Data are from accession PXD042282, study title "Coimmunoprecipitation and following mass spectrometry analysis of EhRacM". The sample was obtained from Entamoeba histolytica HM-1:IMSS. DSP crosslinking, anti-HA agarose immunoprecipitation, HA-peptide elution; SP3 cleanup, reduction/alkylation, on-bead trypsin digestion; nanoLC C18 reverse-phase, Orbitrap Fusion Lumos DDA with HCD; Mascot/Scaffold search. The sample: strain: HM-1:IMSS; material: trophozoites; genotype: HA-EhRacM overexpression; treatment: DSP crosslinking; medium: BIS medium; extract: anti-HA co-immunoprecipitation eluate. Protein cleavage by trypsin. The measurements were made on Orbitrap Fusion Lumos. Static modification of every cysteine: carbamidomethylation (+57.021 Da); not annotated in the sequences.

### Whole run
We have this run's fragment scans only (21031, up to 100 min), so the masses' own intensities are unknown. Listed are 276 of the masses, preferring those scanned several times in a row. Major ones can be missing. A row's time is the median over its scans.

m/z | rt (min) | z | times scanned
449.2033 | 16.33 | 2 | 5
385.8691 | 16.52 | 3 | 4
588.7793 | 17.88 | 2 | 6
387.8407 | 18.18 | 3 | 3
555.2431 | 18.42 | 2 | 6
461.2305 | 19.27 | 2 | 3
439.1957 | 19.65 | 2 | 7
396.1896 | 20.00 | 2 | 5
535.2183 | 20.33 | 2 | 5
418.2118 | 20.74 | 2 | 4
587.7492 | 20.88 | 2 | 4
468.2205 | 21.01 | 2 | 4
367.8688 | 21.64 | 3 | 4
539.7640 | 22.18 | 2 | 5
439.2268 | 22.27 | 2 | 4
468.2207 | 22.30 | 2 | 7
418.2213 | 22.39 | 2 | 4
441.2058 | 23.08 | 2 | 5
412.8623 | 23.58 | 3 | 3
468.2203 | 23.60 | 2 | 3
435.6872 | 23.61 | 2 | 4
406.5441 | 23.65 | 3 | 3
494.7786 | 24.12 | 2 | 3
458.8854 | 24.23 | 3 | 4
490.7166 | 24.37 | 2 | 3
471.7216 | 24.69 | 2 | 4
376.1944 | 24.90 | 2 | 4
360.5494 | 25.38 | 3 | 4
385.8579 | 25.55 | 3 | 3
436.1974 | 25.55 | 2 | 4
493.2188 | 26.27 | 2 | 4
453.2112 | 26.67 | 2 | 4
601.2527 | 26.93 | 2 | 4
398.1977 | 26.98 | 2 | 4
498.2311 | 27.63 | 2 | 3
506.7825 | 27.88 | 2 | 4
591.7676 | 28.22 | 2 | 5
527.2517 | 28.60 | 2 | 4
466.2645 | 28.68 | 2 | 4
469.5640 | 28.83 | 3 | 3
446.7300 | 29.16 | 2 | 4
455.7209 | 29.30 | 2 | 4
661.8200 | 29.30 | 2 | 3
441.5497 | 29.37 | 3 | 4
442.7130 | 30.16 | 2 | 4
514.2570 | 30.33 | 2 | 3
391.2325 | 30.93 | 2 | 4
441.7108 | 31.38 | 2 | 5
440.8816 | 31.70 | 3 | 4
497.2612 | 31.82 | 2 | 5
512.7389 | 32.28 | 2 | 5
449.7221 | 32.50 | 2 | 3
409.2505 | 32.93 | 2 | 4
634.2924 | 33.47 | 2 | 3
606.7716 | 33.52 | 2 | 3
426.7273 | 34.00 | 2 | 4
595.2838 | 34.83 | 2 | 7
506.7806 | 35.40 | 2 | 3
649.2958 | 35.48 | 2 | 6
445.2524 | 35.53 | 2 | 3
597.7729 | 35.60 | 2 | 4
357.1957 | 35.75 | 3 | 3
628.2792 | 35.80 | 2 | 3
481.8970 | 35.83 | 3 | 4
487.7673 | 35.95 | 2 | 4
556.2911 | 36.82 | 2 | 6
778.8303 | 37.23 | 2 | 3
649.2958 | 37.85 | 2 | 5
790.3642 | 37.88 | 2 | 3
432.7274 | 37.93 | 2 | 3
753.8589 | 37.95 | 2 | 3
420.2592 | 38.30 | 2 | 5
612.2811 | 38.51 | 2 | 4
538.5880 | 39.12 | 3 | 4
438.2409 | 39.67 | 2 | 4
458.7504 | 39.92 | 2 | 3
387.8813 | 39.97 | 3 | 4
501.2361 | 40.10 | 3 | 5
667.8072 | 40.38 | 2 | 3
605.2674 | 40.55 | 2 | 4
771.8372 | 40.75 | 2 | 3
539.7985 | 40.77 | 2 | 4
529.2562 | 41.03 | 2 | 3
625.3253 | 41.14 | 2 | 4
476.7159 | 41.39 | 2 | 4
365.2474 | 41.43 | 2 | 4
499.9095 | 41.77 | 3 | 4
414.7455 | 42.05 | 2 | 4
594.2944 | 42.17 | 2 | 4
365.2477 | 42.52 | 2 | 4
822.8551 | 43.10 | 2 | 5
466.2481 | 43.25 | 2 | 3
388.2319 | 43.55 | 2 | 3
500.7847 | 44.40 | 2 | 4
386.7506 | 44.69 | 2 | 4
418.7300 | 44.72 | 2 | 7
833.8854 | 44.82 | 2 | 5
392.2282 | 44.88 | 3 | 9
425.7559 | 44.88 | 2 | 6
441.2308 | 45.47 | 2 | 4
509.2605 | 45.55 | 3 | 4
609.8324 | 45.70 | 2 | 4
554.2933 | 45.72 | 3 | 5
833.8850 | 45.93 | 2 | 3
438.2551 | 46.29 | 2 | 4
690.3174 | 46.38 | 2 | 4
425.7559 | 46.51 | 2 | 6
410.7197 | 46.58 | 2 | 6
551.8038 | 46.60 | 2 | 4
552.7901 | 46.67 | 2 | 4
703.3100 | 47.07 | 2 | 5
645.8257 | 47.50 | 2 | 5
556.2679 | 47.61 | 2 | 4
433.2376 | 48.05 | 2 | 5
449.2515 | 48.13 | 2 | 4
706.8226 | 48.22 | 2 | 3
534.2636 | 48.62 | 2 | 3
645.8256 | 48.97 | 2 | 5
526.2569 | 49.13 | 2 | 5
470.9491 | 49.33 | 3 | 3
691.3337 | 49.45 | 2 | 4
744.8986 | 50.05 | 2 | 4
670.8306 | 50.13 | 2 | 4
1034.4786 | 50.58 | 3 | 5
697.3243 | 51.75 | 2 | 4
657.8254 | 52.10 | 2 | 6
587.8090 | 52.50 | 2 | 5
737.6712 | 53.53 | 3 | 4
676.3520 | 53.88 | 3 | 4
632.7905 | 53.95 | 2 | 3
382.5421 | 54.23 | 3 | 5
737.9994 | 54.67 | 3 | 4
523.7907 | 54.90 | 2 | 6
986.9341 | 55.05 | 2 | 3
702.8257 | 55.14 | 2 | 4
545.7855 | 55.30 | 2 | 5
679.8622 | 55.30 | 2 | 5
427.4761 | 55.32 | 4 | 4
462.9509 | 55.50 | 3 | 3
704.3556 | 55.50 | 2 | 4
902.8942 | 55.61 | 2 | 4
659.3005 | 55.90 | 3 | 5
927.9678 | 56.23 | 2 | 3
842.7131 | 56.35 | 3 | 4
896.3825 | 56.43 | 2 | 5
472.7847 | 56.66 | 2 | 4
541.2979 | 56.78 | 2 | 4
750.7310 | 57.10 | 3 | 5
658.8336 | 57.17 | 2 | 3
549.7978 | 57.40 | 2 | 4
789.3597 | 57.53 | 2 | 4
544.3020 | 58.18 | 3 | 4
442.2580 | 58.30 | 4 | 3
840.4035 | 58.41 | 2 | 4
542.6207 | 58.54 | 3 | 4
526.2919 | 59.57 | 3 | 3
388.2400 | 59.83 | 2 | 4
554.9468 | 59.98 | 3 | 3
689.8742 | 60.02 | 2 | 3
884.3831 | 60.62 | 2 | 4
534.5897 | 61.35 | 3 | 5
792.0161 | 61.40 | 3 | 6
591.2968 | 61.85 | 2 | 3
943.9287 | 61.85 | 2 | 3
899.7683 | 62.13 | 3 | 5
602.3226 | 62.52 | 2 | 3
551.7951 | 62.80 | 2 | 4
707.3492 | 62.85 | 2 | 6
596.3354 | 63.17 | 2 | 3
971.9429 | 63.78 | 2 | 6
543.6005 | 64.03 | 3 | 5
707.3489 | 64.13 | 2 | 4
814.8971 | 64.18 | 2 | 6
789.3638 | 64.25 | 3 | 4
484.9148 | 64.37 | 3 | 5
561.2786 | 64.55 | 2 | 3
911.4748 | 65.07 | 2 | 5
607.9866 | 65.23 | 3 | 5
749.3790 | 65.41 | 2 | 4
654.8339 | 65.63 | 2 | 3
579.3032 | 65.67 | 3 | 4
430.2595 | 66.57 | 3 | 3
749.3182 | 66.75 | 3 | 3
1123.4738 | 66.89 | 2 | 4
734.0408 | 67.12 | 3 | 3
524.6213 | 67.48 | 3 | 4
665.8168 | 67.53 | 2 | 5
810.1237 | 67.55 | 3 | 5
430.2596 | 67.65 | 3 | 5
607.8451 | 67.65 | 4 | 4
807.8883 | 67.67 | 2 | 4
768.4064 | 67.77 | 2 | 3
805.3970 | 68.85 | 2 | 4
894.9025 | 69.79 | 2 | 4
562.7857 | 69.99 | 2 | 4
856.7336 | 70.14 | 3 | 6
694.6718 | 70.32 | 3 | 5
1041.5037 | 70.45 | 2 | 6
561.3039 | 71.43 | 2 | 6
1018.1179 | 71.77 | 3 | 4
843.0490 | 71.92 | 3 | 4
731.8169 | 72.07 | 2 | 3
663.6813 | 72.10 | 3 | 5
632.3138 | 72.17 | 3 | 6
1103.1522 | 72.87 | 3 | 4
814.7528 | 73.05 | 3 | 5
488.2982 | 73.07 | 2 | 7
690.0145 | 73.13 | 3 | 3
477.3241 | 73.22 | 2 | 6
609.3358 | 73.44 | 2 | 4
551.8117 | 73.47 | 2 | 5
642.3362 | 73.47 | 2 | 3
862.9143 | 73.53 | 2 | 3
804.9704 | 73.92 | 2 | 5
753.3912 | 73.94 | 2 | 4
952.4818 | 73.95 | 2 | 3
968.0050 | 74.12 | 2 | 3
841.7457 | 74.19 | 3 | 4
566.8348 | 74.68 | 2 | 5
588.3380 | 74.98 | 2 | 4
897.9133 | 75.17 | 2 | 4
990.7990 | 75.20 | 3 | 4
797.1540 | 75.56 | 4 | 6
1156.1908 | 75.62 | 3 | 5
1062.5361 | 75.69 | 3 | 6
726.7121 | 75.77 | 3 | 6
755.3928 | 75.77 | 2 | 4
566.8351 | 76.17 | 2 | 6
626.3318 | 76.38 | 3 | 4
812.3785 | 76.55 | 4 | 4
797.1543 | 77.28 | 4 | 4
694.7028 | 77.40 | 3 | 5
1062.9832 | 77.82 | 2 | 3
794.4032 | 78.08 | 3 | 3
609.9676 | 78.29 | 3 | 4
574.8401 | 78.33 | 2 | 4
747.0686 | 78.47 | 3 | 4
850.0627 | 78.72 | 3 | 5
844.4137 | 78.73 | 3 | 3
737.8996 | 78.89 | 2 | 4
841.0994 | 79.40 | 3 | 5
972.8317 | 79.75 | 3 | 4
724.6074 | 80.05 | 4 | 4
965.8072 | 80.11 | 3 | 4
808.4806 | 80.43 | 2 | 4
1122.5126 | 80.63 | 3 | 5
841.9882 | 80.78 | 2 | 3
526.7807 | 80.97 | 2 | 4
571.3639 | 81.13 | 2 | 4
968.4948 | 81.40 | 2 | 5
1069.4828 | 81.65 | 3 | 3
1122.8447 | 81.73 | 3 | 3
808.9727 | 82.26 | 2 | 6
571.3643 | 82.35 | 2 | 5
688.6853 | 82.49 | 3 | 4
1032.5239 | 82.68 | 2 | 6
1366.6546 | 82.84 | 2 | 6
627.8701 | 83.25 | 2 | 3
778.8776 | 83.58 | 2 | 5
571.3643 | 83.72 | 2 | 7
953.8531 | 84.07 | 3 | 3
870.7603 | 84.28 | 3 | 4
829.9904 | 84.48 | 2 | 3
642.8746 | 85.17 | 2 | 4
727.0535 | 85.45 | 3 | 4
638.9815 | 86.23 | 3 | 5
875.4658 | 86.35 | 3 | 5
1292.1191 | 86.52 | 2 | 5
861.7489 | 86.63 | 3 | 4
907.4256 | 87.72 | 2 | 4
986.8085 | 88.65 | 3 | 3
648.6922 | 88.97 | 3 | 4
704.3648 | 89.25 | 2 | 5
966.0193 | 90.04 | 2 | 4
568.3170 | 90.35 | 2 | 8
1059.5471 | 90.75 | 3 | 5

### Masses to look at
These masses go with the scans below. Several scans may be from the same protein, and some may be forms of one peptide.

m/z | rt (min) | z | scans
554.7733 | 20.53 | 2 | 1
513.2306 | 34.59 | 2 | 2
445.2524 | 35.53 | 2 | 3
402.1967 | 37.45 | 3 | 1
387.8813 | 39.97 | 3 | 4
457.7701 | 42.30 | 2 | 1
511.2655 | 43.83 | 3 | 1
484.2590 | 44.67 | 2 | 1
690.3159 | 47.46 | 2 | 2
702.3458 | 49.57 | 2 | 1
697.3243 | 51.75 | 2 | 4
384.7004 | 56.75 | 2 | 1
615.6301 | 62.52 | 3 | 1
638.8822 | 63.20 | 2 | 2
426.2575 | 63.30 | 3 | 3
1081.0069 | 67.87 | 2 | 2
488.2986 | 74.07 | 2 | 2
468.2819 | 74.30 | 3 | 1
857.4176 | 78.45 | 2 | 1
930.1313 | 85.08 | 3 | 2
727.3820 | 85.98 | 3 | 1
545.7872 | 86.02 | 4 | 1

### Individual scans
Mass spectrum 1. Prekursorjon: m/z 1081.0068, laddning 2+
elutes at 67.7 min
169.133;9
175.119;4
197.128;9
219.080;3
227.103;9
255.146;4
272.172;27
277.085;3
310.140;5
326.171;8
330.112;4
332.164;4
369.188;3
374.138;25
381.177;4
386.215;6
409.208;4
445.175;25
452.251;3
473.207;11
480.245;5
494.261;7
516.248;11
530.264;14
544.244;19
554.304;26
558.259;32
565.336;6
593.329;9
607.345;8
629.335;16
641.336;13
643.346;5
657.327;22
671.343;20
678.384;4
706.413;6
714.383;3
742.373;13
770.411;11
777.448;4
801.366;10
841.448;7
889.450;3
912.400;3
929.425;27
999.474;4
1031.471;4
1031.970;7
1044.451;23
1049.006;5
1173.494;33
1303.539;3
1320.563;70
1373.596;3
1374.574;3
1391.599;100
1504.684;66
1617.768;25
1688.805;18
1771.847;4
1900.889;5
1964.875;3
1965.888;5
Sequences that fit:
1. VPEM[+15.9949]ALLAFEDQCSPANPR: confident, 99%
Marked peaks: 169.133 (a2) | 175.119 (y1) | 197.128 (b2) | 219.080 (int M[+15.9949]A) | 227.103 (int PE) | 255.146 (y2-NH3) | 272.172 (y2) | 277.085 (int EM[+15.9949]) | 326.171 (b3) | 332.164 (int M[+15.9949]AL) | 369.188 (y3-NH3) | 374.138 (int PEM[+15.9949]) | 386.215 (y3) | 409.208 (b4-CH4SO) | 445.175 (int PEM[+15.9949]A) | 473.207 (b4) | 480.245 (b5-CH4SO) | 516.248 (a5) | 544.244 (b5) | 554.304 (y5) | 558.259 (int PEM[+15.9949]AL) | 593.329 (b6-CH4SO) | 629.335 (a6) | 641.336 (y6) | 657.327 (b6) | 671.343 (int PEM[+15.9949]ALL) | 706.413 (b7-CH4SO) | 770.411 (b7) | 777.448 (b8-CH4SO) | 801.366 (y7) | 841.448 (b8) | 912.400 (y8-NH3) | 929.425 (y8) | 999.474 (y18-CH4SO++) | 1031.471 (y18++) | 1031.970 (y18++ isotope) | 1044.451 (y9) | 1049.006 (p-CH4SO++) | 1173.494 (y10) | 1303.539 (y11-NH3) | 1320.563 (y11) | 1373.596 (y12-H2O) | 1374.574 (y12-NH3) | 1391.599 (y12) | 1504.684 (y13) | 1617.768 (y14) | 1688.805 (y15) | 1771.847 (y16-CH4SO) | 1900.889 (y17-CH4SO) | 1964.875 (y17) | 1965.888 (y17 isotope)

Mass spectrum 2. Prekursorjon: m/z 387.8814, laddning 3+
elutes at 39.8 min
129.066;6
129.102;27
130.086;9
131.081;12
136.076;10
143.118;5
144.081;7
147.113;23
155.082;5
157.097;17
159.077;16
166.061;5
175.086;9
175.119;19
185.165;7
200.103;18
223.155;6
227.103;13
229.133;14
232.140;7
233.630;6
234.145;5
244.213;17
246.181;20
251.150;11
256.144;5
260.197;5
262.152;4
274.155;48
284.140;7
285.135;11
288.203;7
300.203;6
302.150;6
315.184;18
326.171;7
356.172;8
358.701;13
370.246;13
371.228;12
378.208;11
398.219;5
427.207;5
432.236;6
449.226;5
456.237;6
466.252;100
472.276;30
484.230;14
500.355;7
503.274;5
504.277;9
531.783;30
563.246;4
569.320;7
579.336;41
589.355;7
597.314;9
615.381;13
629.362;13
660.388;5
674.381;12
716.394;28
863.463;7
Sequences that fit:
1. VGAAFHLPHGR: confident, 99%
Marked peaks: 129.102 (a2) | 157.097 (b2) | 175.119 (y1) | 200.103 (int GAA) | 232.140 (y2) | 233.630 (y4++) | 356.172 (int AFH) | 358.701 (y6++) | 398.219 (int FHL) | 427.207 (int AAFH) | 432.236 (y7++) | 449.226 (y4-NH3) | 466.252 (y4) | 503.274 (y9++) | 531.783 (y10++) | 579.336 (y5) | 716.394 (y6) | 863.463 (y7)

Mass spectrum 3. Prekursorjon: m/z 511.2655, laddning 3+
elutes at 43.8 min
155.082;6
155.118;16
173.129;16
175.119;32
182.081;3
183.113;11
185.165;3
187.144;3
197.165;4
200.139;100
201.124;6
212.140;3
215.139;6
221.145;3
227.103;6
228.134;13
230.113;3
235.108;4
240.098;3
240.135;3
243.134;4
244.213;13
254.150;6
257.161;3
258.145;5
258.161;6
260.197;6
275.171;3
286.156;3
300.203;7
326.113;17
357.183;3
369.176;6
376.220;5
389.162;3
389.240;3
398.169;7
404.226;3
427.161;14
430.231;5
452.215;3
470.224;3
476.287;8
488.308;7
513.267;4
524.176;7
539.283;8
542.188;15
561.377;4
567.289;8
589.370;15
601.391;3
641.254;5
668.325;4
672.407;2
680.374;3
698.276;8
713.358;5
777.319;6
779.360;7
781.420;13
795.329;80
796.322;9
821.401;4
Sequences that fit:
1. KLAYLM[+15.9949]QEYTQK: fairly confident, 90%
Marked peaks: 257.161 (y2-H2O) | 258.145 (y2-NH3) | 275.171 (y2) | 376.220 (y3) | 476.287 (b4) | 539.283 (y4) | 561.377 (a5) | 589.370 (b5) | 668.325 (y5) | 672.407 (b6-CH4SO) | 779.360 (y6-NH3)

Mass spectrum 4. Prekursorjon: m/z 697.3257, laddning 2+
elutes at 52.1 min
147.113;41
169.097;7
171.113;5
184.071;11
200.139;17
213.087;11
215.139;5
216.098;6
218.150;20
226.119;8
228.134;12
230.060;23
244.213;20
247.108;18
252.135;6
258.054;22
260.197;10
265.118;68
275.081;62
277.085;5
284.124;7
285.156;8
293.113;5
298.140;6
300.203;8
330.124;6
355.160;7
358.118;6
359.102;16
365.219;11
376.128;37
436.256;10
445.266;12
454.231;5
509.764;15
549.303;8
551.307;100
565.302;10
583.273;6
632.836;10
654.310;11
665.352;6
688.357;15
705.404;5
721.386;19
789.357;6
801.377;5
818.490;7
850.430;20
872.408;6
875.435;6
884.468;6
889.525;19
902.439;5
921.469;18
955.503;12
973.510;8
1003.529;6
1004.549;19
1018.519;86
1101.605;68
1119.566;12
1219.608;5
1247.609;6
Sequences that fit:
1. CNTPAEGVEAFAK: confident, 99%
Marked peaks: 147.113 (y1) | 200.139 (y2-H2O) | 218.150 (y2) | 258.054 (b2-NH3) | 275.081 (b2) | 298.140 (int PAE) | 355.160 (int PAEG) | 358.118 (b3-H2O) | 359.102 (b3-NH3) | 365.219 (y3) | 376.128 (b3) | 436.256 (y4) | 454.231 (int PAEGV) | 509.764 (y10++) | 565.302 (y5) | 583.273 (int PAEGVE) | 721.386 (y7) | 850.430 (y8) | 921.469 (y9) | 1018.519 (y10) | 1119.566 (y11)

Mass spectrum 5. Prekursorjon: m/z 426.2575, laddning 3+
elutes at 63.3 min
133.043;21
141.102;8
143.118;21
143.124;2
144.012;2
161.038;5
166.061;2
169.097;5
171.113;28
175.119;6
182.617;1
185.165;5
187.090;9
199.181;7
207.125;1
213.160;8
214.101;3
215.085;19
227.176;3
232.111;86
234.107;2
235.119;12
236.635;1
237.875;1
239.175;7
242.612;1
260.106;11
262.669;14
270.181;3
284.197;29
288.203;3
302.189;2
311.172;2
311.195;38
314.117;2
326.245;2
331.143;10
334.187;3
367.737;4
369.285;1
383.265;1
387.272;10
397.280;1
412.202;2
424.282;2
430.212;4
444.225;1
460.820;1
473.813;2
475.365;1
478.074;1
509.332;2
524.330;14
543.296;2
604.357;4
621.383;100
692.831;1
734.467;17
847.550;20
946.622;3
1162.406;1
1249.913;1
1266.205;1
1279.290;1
Sequences that fit:
1. CVAVLLPHVIR: confident, 99%
Marked peaks: 133.043 (a1) | 143.118 (int VA-CO) | 171.113 (int VA) | 175.119 (y1) | 185.165 (int VL-CO) | 199.181 (int LL-CO) | 207.125 (int PH-CO) | 213.160 (int VL) | 227.176 (int LL) | 232.111 (a2) | 235.119 (int PH) | 260.106 (b2) | 262.669 (y4++) | 270.181 (int VAV) | 284.197 (int AVL) | 288.203 (y2) | 311.195 (y5++) | 326.245 (int VLL) | 331.143 (b3) | 334.187 (int PHV) | 367.737 (y6++) | 383.265 (int VAVL) | 387.272 (y3) | 397.280 (int AVLL) | 412.202 (b4-H2O) | 424.282 (y7++) | 430.212 (b4) | 473.813 (y8++) | 509.332 (y9++) | 524.330 (y4) | 543.296 (b5) | 604.357 (y5-NH3) | 621.383 (y5) | 734.467 (y6) | 847.550 (y7) | 946.622 (y8)

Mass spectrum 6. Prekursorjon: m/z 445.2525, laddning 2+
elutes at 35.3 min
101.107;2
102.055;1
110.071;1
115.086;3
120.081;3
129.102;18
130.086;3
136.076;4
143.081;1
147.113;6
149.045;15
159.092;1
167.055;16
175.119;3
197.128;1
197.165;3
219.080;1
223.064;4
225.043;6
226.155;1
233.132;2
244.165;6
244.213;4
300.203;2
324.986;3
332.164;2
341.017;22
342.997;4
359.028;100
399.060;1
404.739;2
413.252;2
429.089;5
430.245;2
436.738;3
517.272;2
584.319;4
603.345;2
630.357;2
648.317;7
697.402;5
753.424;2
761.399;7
Sequences that fit:
1. KLAM[+15.9949]WPK: fairly confident, 90%
Marked peaks: 101.107 (a1) | 129.102 (y1-H2O) | 130.086 (y1-NH3) | 147.113 (y1) | 159.092 (Imm-W) | 226.155 (y2-H2O) | 244.165 (y2) | 413.252 (p-CH4SO++) | 430.245 (y3) | 436.738 (p-NH3++) | 584.319 (y5-CH4SO) | 648.317 (y5) | 697.402 (y6-CH4SO) | 761.399 (y6)

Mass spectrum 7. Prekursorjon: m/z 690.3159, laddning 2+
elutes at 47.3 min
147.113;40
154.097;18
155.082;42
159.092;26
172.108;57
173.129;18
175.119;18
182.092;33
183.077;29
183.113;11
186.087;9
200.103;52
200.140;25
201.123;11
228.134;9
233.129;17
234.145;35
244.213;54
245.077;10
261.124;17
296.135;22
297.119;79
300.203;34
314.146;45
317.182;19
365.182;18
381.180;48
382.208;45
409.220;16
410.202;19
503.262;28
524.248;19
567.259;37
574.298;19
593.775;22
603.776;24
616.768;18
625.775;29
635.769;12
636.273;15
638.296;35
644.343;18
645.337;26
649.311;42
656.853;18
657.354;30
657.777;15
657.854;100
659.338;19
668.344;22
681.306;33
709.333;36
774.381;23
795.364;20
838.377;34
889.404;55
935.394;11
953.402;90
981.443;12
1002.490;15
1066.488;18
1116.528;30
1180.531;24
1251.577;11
Sequences that fit:
1. QANIDEAAWM[+15.9949]SK: confident, 99%
Marked peaks: 147.113 (y1) | 159.092 (Imm-W) | 172.108 (a2) | 182.092 (b2-H2O) | 183.077 (b2-NH3) | 186.087 (int AN) | 200.103 (b2) | 200.140 (int NI-CO) | 228.134 (int NI) | 234.145 (y2) | 245.077 (int DE) | 296.135 (b3-H2O) | 297.119 (b3-NH3) | 314.146 (b3) | 317.182 (y3-CH4SO) | 381.180 (y3) | 409.220 (b4-H2O) | 410.202 (b4-NH3) | 503.262 (y4-CH4SO) | 524.248 (b5-H2O) | 567.259 (y4) | 574.298 (y5-CH4SO) | 638.296 (y5) | 645.337 (y6-CH4SO) | 681.306 (p-H2O++) | 709.333 (y6) | 774.381 (y7-CH4SO) | 795.364 (b8-H2O) | 838.377 (y7) | 889.404 (y8-CH4SO) | 935.394 (y8-H2O) | 953.402 (y8) | 981.443 (b9-H2O) | 1002.490 (y9-CH4SO) | 1066.488 (y9) | 1116.528 (y10-CH4SO) | 1180.531 (y10) | 1251.577 (y11)

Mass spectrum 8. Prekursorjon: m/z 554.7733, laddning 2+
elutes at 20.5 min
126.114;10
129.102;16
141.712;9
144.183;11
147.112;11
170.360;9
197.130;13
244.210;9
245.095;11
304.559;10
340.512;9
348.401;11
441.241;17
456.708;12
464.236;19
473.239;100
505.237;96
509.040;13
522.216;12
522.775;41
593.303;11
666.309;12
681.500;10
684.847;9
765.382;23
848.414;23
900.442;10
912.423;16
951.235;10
Sequences that fit:
1. VPM[+15.9949]VKDM[+15.9949]EK: confident, 99%
Marked peaks: 129.102 (y1-H2O) | 147.112 (y1) | 197.130 (b2) | 456.708 (y7++) | 473.239 (y8-CH4SO++) | 505.237 (y8++) | 522.775 (p-CH4SO++) | 666.309 (y5) | 765.382 (y6) | 848.414 (y7-CH4SO) | 912.423 (y7)

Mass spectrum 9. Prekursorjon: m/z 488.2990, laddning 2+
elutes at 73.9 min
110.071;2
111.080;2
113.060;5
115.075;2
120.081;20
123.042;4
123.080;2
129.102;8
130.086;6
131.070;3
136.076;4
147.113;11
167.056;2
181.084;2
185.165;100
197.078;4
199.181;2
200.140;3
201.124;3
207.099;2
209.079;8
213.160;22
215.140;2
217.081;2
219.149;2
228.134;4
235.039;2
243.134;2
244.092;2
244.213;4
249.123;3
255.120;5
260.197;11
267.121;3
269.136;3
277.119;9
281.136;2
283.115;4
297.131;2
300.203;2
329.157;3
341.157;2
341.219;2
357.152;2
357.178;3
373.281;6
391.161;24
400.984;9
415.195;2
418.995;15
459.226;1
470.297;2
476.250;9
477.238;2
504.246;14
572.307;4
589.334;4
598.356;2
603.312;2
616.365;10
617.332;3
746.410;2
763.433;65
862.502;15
Sequences that fit:
1. LVFENLLK: confident, 99%
Marked peaks: 120.081 (Imm-F) | 129.102 (y1-H2O) | 130.086 (y1-NH3) | 147.113 (y1) | 185.165 (a2) | 200.140 (int NL-CO) | 213.160 (b2) | 228.134 (int NL) | 244.092 (int EN) | 249.123 (int FE-CO) | 260.197 (y2) | 277.119 (int FE) | 341.219 (int NLL) | 357.178 (int ENL) | 373.281 (y3) | 391.161 (int FEN) | 470.297 (y4-NH3) | 504.246 (int FENL) | 598.356 (y5-H2O) | 603.312 (b5) | 616.365 (y5) | 746.410 (y6-NH3) | 763.433 (y6) | 862.502 (y7)

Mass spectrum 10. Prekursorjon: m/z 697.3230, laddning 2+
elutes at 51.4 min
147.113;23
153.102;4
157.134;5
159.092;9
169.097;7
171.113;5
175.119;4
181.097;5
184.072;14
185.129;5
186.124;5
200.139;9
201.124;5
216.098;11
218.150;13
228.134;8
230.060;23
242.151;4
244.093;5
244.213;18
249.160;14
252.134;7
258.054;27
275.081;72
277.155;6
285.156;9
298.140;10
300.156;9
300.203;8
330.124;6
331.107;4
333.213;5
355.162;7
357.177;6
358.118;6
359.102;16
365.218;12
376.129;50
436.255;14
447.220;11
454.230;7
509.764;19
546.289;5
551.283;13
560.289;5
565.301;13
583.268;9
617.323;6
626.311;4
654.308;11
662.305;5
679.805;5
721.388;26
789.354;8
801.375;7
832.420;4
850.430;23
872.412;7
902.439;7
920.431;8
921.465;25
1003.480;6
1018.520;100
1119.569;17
The same precursor as scan 4. Shared peaks include scan 4's y4, y5, y7, y8, y9, y10, y10++ and y11.
Sequences that fit:
1. CNTPAEGVEAFAK: confident, 99%
Marked peaks: 147.113 (y1) | 169.097 (int PA) | 200.139 (y2-H2O) | 201.124 (y2-NH3) | 216.098 (int NT) | 218.150 (y2) | 258.054 (b2-NH3) | 275.081 (b2) | 298.140 (int PAE) | 300.156 (int VEA) | 355.162 (int PAEG) | 357.177 (int AEGV) | 358.118 (b3-H2O) | 359.102 (b3-NH3) | 365.218 (y3) | 376.129 (b3) | 436.255 (y4) | 454.230 (int PAEGV) | 509.764 (y10++) | 551.283 (y11-H2O++) | 560.289 (y11++) | 565.301 (y5) | 583.268 (int PAEGVE) | 721.388 (y7) | 832.420 (y8-H2O) | 850.430 (y8) | 921.465 (y9) | 1018.520 (y10) | 1119.569 (y11)

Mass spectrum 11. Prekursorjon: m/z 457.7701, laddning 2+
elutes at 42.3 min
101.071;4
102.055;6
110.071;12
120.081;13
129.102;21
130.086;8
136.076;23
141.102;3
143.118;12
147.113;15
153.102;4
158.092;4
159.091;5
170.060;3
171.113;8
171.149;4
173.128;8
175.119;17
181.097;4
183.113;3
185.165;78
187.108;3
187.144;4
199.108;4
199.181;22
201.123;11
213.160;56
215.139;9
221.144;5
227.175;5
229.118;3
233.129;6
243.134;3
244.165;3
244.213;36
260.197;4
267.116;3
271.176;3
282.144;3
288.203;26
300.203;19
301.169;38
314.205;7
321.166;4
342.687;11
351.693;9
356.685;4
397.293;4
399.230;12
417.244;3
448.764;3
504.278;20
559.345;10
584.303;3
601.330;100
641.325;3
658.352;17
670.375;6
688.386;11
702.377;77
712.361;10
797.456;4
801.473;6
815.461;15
Sequences that fit:
1. VLTPSEIR: confident, 99%
Marked peaks: 102.055 (Imm-E) | 158.092 (y1-NH3) | 171.113 (int TP-CO) | 175.119 (y1) | 181.097 (int TP-H2O) | 185.165 (a2) | 187.144 (int LT-CO) | 199.108 (int TP) | 213.160 (b2) | 215.139 (int LT) | 243.134 (int EI) | 271.176 (y2-NH3) | 288.203 (y2) | 301.169 (y5++) | 314.205 (b3) | 342.687 (y6-H2O++) | 351.693 (y6++) | 417.244 (y3) | 448.764 (p-H2O++) | 504.278 (y4) | 584.303 (y5-NH3) | 601.330 (y5) | 702.377 (y6) | 797.456 (y7-H2O) | 815.461 (y7)

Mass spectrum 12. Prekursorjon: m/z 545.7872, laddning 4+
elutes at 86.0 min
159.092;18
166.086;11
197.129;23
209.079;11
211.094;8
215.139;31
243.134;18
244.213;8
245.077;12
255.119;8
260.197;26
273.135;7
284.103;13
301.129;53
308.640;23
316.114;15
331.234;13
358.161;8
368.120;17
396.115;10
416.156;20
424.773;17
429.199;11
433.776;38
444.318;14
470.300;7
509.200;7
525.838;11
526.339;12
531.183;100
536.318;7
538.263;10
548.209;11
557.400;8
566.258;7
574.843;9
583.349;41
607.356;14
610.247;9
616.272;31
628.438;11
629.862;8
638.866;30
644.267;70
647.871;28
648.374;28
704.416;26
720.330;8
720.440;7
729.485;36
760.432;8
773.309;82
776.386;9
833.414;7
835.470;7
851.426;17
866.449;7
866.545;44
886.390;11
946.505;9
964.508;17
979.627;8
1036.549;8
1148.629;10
Sequences that fit:
1. YHDDIELEDAIHTAILALK: confident, 99%
Marked peaks: 215.139 (int IE-CO) | 243.134 (int IE) | 245.077 (int ED) | 260.197 (y2) | 273.135 (a2) | 301.129 (b2) | 316.114 (int EDA) | 331.234 (y3) | 358.161 (int DIE) | 368.120 (int HDD) | 416.156 (b3) | 424.773 (y8-H2O++) | 429.199 (int LEDA) | 433.776 (y8++) | 444.318 (y4) | 525.838 (y10++) | 526.339 (y10++ isotope) | 531.183 (b4) | 557.400 (y5) | 583.349 (y11++) | 616.272 (a5) | 628.438 (y6) | 638.866 (y12-H2O++) | 644.267 (b5) | 647.871 (y12++) | 648.374 (y12++ isotope) | 704.416 (y13++) | 729.485 (y7) | 773.309 (b6) | 866.545 (y8) | 886.390 (b7) | 979.627 (y9)

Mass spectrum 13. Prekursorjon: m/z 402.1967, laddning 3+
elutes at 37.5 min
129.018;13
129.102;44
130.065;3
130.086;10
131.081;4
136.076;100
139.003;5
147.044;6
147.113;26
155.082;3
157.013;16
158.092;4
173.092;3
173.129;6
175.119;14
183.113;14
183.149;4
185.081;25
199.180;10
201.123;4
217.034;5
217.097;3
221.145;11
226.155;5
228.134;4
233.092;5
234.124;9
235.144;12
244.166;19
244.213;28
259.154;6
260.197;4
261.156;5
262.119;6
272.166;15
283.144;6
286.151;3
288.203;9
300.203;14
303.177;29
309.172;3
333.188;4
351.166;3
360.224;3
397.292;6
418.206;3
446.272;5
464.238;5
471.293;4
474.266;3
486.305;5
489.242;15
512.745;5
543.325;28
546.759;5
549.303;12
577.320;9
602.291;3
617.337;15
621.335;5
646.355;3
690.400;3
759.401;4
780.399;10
Sequences that fit:
1. YNFYKADQR: confident, 99%
Marked peaks: 136.076 (Imm-Y) | 158.092 (y1-NH3) | 175.119 (y1) | 286.151 (y2-NH3) | 303.177 (y2) | 309.172 (y5++) | 418.206 (y3) | 464.238 (y7++) | 489.242 (y4) | 512.745 (y8-NH3++) | 617.337 (y5) | 780.399 (y6)

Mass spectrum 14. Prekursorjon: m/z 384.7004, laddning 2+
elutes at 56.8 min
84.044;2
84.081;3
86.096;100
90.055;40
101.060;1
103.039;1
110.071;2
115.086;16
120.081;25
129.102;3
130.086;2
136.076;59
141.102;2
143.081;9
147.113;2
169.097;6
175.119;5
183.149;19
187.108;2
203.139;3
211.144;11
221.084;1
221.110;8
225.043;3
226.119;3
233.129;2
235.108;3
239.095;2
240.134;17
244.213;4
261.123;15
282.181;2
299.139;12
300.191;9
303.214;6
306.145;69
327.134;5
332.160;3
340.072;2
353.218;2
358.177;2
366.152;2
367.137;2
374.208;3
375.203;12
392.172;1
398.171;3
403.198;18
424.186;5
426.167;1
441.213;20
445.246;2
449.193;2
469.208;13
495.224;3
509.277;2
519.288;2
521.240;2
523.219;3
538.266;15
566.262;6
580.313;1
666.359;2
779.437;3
Sequences that fit:
1. AAYYPIA: confident, 98%
Marked peaks: 86.096 (Imm-L/I) | 90.055 (y1) | 115.086 (a2) | 136.076 (Imm-Y) | 143.081 (b2) | 183.149 (int PI-CO) | 203.139 (y2) | 211.144 (int PI) | 233.129 (int YP-CO) | 235.108 (int AY) | 261.123 (int YP) | 282.181 (y3-H2O) | 299.139 (int YY-CO) | 300.191 (y3) | 306.145 (b3) | 327.134 (int YY) | 374.208 (int YPI) | 398.171 (int AYY) | 424.186 (int YYP) | 441.213 (a4) | 445.246 (y4-H2O) | 469.208 (b4) | 495.224 (int AYYP) | 538.266 (a5) | 566.262 (b5)

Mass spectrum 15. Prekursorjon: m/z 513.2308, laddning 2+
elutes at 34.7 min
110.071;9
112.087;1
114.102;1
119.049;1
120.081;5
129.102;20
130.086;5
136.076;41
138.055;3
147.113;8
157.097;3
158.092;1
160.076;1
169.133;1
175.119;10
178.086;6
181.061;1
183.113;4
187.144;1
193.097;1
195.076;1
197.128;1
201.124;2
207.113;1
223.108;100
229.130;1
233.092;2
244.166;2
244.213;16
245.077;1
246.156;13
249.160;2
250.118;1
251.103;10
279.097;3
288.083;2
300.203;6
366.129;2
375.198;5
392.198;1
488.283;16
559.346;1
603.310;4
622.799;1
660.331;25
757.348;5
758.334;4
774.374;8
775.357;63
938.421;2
Sequences that fit:
1. SYN[+0.9840]GDLEAR: confident, 99%
Marked peaks: 112.087 (Imm-R-NH3) | 136.076 (Imm-Y) | 158.092 (y1-NH3) | 175.119 (y1) | 223.108 (a2) | 229.130 (y2-NH3) | 233.092 (b2-H2O) | 246.156 (y2) | 251.103 (b2) | 279.097 (int YN[+0.9840]) | 288.083 (int N[+0.9840]GD) | 366.129 (b3) | 375.198 (y3) | 488.283 (y4) | 603.310 (y5) | 660.331 (y6) | 757.348 (y7-H2O) | 758.334 (y7-NH3) | 775.357 (y7) | 938.421 (y8)

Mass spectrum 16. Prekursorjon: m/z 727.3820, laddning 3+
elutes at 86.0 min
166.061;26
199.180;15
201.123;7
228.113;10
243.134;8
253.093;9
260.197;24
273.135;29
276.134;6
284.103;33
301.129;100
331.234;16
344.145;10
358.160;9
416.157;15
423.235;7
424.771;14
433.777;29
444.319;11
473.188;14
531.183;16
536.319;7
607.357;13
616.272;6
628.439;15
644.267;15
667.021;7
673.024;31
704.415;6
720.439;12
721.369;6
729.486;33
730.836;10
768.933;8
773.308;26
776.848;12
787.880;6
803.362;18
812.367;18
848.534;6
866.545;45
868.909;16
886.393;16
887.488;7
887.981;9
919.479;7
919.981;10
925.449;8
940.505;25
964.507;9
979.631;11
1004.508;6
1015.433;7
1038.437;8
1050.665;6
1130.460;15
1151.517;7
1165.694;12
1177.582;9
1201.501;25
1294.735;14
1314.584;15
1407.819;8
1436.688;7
Same neutral mass as scan 12, at another charge and at about the same time. Shared peaks include that scan's y3, y4, y6, y7, y8, y8++, y9 and y13++.
Sequences that fit:
1. YHDDIELEDAIHTAILALK: confident, 99%
Marked peaks: 243.134 (int IE) | 253.093 (int HD) | 260.197 (y2) | 273.135 (a2) | 301.129 (b2) | 331.234 (y3) | 344.145 (int DDI) | 358.160 (int DIE) | 416.157 (b3) | 423.235 (int AIHT) | 424.771 (y8-H2O++) | 433.777 (y8++) | 444.319 (y4) | 473.188 (int DDIE) | 531.183 (b4) | 616.272 (a5) | 628.439 (y6) | 644.267 (b5) | 673.024 (y18+++) | 704.415 (y13++) | 721.369 (p-H2O+++) | 729.486 (y7) | 768.933 (y14++) | 773.308 (b6) | 776.848 (b13++) | 803.362 (b14-H2O++) | 812.367 (b14++) | 848.534 (y8-H2O) | 866.545 (y8) | 868.909 (b15++) | 886.393 (b7) | 925.449 (b16++) | 940.505 (y17++) | 979.631 (y9) | 1015.433 (b8) | 1050.665 (y10) | 1130.460 (b9) | 1165.694 (y11) | 1201.501 (b10) | 1294.735 (y12) | 1314.584 (b11) | 1407.819 (y13)

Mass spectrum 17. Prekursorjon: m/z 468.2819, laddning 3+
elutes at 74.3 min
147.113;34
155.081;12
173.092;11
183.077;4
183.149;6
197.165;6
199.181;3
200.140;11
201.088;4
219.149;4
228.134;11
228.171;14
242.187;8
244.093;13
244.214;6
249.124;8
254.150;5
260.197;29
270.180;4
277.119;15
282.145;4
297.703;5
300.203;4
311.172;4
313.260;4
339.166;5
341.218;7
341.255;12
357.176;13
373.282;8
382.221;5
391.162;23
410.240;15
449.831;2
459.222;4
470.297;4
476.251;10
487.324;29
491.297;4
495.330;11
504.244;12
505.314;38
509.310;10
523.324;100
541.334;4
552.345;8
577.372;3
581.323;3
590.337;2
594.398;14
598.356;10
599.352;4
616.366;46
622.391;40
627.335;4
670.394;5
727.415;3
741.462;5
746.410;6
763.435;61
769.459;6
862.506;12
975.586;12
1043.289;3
Compared with scan 9, the neutral mass is about 427.24 Da heavier. Shared peaks include scan 9's y1, y2, y3, y5, y6 and y7.
Sequences that fit:
1. EAVKLVFENLLK: confident, 99%
Marked peaks: 147.113 (y1) | 173.092 (a2) | 183.077 (b2-H2O) | 200.140 (int NL-CO) | 201.088 (b2) | 228.134 (int NL) | 228.171 (int VK) | 242.187 (y2-H2O) | 244.093 (int EN) | 249.124 (int FE-CO) | 260.197 (y2) | 277.119 (int FE) | 282.145 (b3-H2O) | 339.166 (int ENL-H2O) | 341.218 (int NLL) | 341.255 (int VKL) | 357.176 (int ENL) | 373.282 (y3) | 382.221 (y6++) | 391.162 (int FEN) | 410.240 (b4-H2O) | 470.297 (y4-NH3) | 487.324 (y4) | 504.244 (int FENL) | 523.324 (b5-H2O) | 541.334 (b5) | 552.345 (y9++) | 598.356 (y5-H2O) | 616.366 (y5) | 622.391 (b6-H2O) | 746.410 (y6-NH3) | 763.435 (y6) | 769.459 (b7-H2O) | 862.506 (y7) | 975.586 (y8)

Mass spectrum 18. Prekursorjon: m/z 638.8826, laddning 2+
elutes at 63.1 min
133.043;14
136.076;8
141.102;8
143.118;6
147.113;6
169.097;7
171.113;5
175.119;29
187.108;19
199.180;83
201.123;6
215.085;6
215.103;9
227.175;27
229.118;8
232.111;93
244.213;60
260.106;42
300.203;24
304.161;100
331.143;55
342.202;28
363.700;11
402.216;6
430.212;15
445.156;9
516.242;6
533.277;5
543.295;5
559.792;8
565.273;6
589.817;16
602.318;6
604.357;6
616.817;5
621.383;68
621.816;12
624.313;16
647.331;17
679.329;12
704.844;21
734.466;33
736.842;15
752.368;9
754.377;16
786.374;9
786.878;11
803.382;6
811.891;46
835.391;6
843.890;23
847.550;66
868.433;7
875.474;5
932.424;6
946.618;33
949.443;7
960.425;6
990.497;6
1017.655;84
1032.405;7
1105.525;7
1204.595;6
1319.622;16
Same neutral mass as scan 5, at another charge and at about the same time. Recurring here: that scan's b3, b4, b5, y1, y5, y6, y7 and y8.
Sequences that fit:
1. CVAVLLPHVIR: confident, 99%
Marked peaks: 133.043 (a1) | 143.118 (int VA-CO) | 171.113 (int VA) | 175.119 (y1) | 199.180 (int LL-CO) | 227.175 (int LL) | 232.111 (a2) | 260.106 (b2) | 331.143 (b3) | 402.216 (a4) | 430.212 (b4) | 543.295 (b5) | 604.357 (y5-NH3) | 621.383 (y5) | 734.466 (y6) | 847.550 (y7) | 946.618 (y8) | 1017.655 (y9)

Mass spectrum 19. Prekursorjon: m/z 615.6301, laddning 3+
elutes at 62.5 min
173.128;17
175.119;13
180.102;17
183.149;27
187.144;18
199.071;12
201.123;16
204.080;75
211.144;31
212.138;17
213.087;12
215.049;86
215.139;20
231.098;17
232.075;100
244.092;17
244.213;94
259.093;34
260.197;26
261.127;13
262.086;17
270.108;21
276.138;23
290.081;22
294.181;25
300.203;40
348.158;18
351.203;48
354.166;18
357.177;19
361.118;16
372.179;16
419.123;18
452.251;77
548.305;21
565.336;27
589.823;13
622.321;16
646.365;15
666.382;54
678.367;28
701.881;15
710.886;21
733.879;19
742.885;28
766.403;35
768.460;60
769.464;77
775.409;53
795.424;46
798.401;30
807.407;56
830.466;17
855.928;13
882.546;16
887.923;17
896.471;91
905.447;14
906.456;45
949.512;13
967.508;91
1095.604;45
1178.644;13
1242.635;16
Sequences that fit:
1. ACEELM[+15.9949]KATETITGFK: confident, 99%
Marked peaks: 187.144 (int TI-CO) | 204.080 (a2) | 213.087 (int TE-H2O) | 215.139 (int TI) | 231.098 (int TE) | 232.075 (b2) | 259.093 (int EE) | 261.127 (int LM[+15.9949]) | 262.086 (int CE-CO) | 276.138 (int M[+15.9949]K) | 290.081 (int CE) | 294.181 (y2) | 351.203 (y3) | 354.166 (int EEL-H2O) | 361.118 (b3) | 372.179 (int EEL) | 419.123 (int CEE) | 452.251 (y4) | 548.305 (y10++) | 565.336 (y5) | 646.365 (y12-CH4SO++) | 666.382 (y6) | 678.367 (y12++) | 710.886 (y13-CH4SO++) | 733.879 (y13-H2O++) | 742.885 (y13++) | 775.409 (y14-CH4SO++) | 795.424 (y7) | 798.401 (y14-H2O++) | 807.407 (y14++) | 896.471 (y8) | 967.508 (y9) | 1095.604 (y10) | 1178.644 (y11-CH4SO) | 1242.635 (y11)

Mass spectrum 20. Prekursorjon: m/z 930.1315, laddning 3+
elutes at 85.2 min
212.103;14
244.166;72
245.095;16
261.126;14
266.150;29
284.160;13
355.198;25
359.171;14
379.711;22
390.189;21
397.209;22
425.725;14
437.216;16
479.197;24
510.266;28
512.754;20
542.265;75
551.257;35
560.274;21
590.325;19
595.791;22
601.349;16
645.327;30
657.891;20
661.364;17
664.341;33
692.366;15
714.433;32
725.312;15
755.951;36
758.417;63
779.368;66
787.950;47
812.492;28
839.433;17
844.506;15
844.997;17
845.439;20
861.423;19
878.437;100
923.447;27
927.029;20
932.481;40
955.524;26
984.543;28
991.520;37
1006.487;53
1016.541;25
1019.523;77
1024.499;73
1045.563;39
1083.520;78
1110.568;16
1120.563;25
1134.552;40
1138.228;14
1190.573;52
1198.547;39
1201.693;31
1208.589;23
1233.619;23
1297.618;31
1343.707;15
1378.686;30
Sequences that fit:
1. YPLADYSLTPSVAIVDPM[+15.9949]FTM[+15.9949]SLPK: confident, 99%
Marked peaks: 244.166 (y2) | 261.126 (b2) | 266.150 (int PSV-H2O) | 284.160 (int PSV) | 355.198 (int PSVA) | 397.209 (int PLAD) | 510.266 (y9-CH4SO++) | 542.265 (y9++) | 560.274 (b5) | 692.366 (y6) | 839.433 (y7) | 923.447 (b8) | 1006.487 (b9-H2O) | 1019.523 (y9-CH4SO) | 1024.499 (b9) | 1083.520 (y9) | 1134.552 (y10-CH4SO) | 1190.573 (b11-H2O) | 1198.547 (y10) | 1208.589 (b11) | 1233.619 (y11-CH4SO) | 1297.618 (y11) | 1378.686 (b13)

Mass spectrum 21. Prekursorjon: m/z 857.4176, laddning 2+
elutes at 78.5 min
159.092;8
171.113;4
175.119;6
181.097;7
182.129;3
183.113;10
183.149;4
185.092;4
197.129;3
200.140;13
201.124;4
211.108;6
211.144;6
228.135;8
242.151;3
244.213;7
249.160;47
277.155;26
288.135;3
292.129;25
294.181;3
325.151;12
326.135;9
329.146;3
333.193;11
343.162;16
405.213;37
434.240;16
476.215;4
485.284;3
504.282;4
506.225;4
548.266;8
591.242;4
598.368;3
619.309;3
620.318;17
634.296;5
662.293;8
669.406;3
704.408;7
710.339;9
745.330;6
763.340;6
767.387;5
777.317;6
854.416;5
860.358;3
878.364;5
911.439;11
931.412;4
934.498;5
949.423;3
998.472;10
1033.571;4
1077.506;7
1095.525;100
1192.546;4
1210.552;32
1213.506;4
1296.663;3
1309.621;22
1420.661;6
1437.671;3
Sequences that fit:
1. LYQVDPSGSFWTWK: confident, 99%
Marked peaks: 159.092 (Imm-W) | 185.092 (int PS) | 200.140 (int QV-CO) | 228.135 (int QV) | 249.160 (a2) | 277.155 (b2) | 288.135 (int WT) | 292.129 (int YQ) | 329.146 (int PSGS) | 333.193 (y2) | 343.162 (int QVD) | 405.213 (b3) | 434.240 (y3) | 476.215 (int PSGSF) | 504.282 (b4) | 506.225 (int YQVD) | 548.266 (y9++) | 619.309 (b5) | 620.318 (y4) | 662.293 (int PSGSFW) | 710.339 (y12-H2O++) | 767.387 (y5) | 854.416 (y6) | 911.439 (y7) | 998.472 (y8) | 1095.525 (y9) | 1192.546 (y10-H2O) | 1210.552 (y10) | 1309.621 (y11) | 1420.661 (y12-NH3) | 1437.671 (y12)

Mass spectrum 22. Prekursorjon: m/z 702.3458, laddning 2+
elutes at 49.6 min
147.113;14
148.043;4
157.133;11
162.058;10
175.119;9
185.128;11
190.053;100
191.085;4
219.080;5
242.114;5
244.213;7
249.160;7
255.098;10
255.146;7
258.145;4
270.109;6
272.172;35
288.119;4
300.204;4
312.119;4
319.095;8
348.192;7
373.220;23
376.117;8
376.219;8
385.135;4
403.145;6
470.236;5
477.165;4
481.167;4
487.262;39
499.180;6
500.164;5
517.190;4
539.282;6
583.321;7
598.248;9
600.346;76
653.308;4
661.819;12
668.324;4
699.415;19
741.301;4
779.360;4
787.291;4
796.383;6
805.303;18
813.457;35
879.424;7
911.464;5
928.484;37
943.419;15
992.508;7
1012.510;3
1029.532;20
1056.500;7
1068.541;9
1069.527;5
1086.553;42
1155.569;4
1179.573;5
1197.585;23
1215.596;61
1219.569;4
Against scan 3, the neutral mass is about 128.10 Da lighter. The peaks in common include scan 3's y3, y4 and y5. Shifted by that mass: that scan's b4 to 348.192 (b3 here).
Sequences that fit:
1. LAYLM[+15.9949]QEYTQK: fairly confident, 90%
Marked peaks: 147.113 (y1) | 157.133 (a2) | 185.128 (b2) | 258.145 (y2-NH3) | 348.192 (b3) | 376.219 (y3) | 539.282 (y4) | 668.324 (y5) | 779.360 (y6-NH3) | 796.383 (y6) | 879.424 (y7-CH4SO) | 943.419 (y7) | 992.508 (y8-CH4SO) | 1056.500 (y8) | 1155.569 (y9-CH4SO) | 1219.569 (y9)

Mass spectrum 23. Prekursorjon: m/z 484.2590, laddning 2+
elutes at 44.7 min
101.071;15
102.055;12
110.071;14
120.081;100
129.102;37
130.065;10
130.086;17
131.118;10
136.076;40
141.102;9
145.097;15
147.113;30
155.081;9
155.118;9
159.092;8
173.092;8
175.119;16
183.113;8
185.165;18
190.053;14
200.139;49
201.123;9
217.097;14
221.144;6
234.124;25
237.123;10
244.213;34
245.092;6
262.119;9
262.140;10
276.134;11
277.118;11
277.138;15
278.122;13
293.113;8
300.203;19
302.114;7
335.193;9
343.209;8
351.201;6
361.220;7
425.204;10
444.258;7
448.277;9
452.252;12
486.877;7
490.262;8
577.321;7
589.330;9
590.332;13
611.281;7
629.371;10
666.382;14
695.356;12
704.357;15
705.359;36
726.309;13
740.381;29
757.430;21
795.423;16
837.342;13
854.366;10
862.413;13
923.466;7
Compared with scan 19, the neutral mass is about 877.37 Da lighter. Recurring here: that scan's y3, y4, y6 and y7.
Sequences that fit:
1. ATETITGFK: confident, 99%
Marked peaks: 102.055 (Imm-E) | 120.081 (Imm-F) | 129.102 (y1-H2O) | 130.086 (y1-NH3) | 145.097 (a2) | 147.113 (y1) | 155.081 (b2-H2O) | 173.092 (b2) | 351.201 (y3) | 452.252 (y4) | 666.382 (y6) | 795.423 (y7)

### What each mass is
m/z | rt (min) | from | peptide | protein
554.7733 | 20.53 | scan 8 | VPM[+15.9949]VKDM[+15.9949]EK | ADH2
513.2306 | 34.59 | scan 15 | SYN[+0.9840]GDLEAR | ADH2
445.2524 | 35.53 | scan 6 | KLAM[+15.9949]WPK | ADH2
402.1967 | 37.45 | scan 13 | YNFYKADQR | ADH2
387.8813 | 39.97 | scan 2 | VGAAFHLPHGR | ADH2
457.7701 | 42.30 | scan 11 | VLTPSEIR | Proteasome subunit alpha type (C4M854)
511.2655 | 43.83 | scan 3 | KLAYLM[+15.9949]QEYTQK | Proteasome subunit alpha type (C4M854)
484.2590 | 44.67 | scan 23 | ATETITGFK | ADH2
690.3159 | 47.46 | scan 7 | QANIDEAAWM[+15.9949]SK | ADH2
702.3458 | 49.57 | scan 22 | LAYLM[+15.9949]QEYTQK | Proteasome subunit alpha type (C4M854)
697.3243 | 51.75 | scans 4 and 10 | CNTPAEGVEAFAK | ADH2
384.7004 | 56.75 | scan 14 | AAYYPIA | ADH2
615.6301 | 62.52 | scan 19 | ACEELM[+15.9949]KATETITGFK | ADH2
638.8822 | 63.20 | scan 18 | CVAVLLPHVIR | ADH2
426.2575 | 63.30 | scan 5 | CVAVLLPHVIR | ADH2
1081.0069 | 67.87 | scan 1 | VPEM[+15.9949]ALLAFEDQCSPANPR | ADH2
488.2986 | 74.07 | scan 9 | LVFENLLK | ADH2
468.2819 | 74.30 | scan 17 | EAVKLVFENLLK | ADH2
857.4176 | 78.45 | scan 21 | LYQVDPSGSFWTWK | Proteasome subunit alpha type (C4M854)
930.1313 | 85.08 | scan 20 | YPLADYSLTPSVAIVDPM[+15.9949]FTM[+15.9949]SLPK | ADH2
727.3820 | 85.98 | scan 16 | YHDDIELEDAIHTAILALK | Proteasome subunit alpha type (C4M854)
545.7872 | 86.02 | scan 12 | YHDDIELEDAIHTAILALK | Proteasome subunit alpha type (C4M854)

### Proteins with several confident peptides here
- Scans 1, 2, 4, 5, 6, 7, 8, 9, 10, 13, 14, 15, 17, 18, 19, 20 and 23: 15 peptides of Aldehyde-alcohol dehydrogenase 2 (ADH2, Q24803). These scans cover residues 630-654, 687-707, 736-757, 765-780, 792-860 and 864-870 of its 870 residues.
- Scans 3, 11, 12, 16, 21 and 22: 5 peptides of Proteasome subunit alpha type (EHI_052140, C4M854). These scans cover residues 114-125, 147-160, 179-197 and 222-229 of its 236 residues.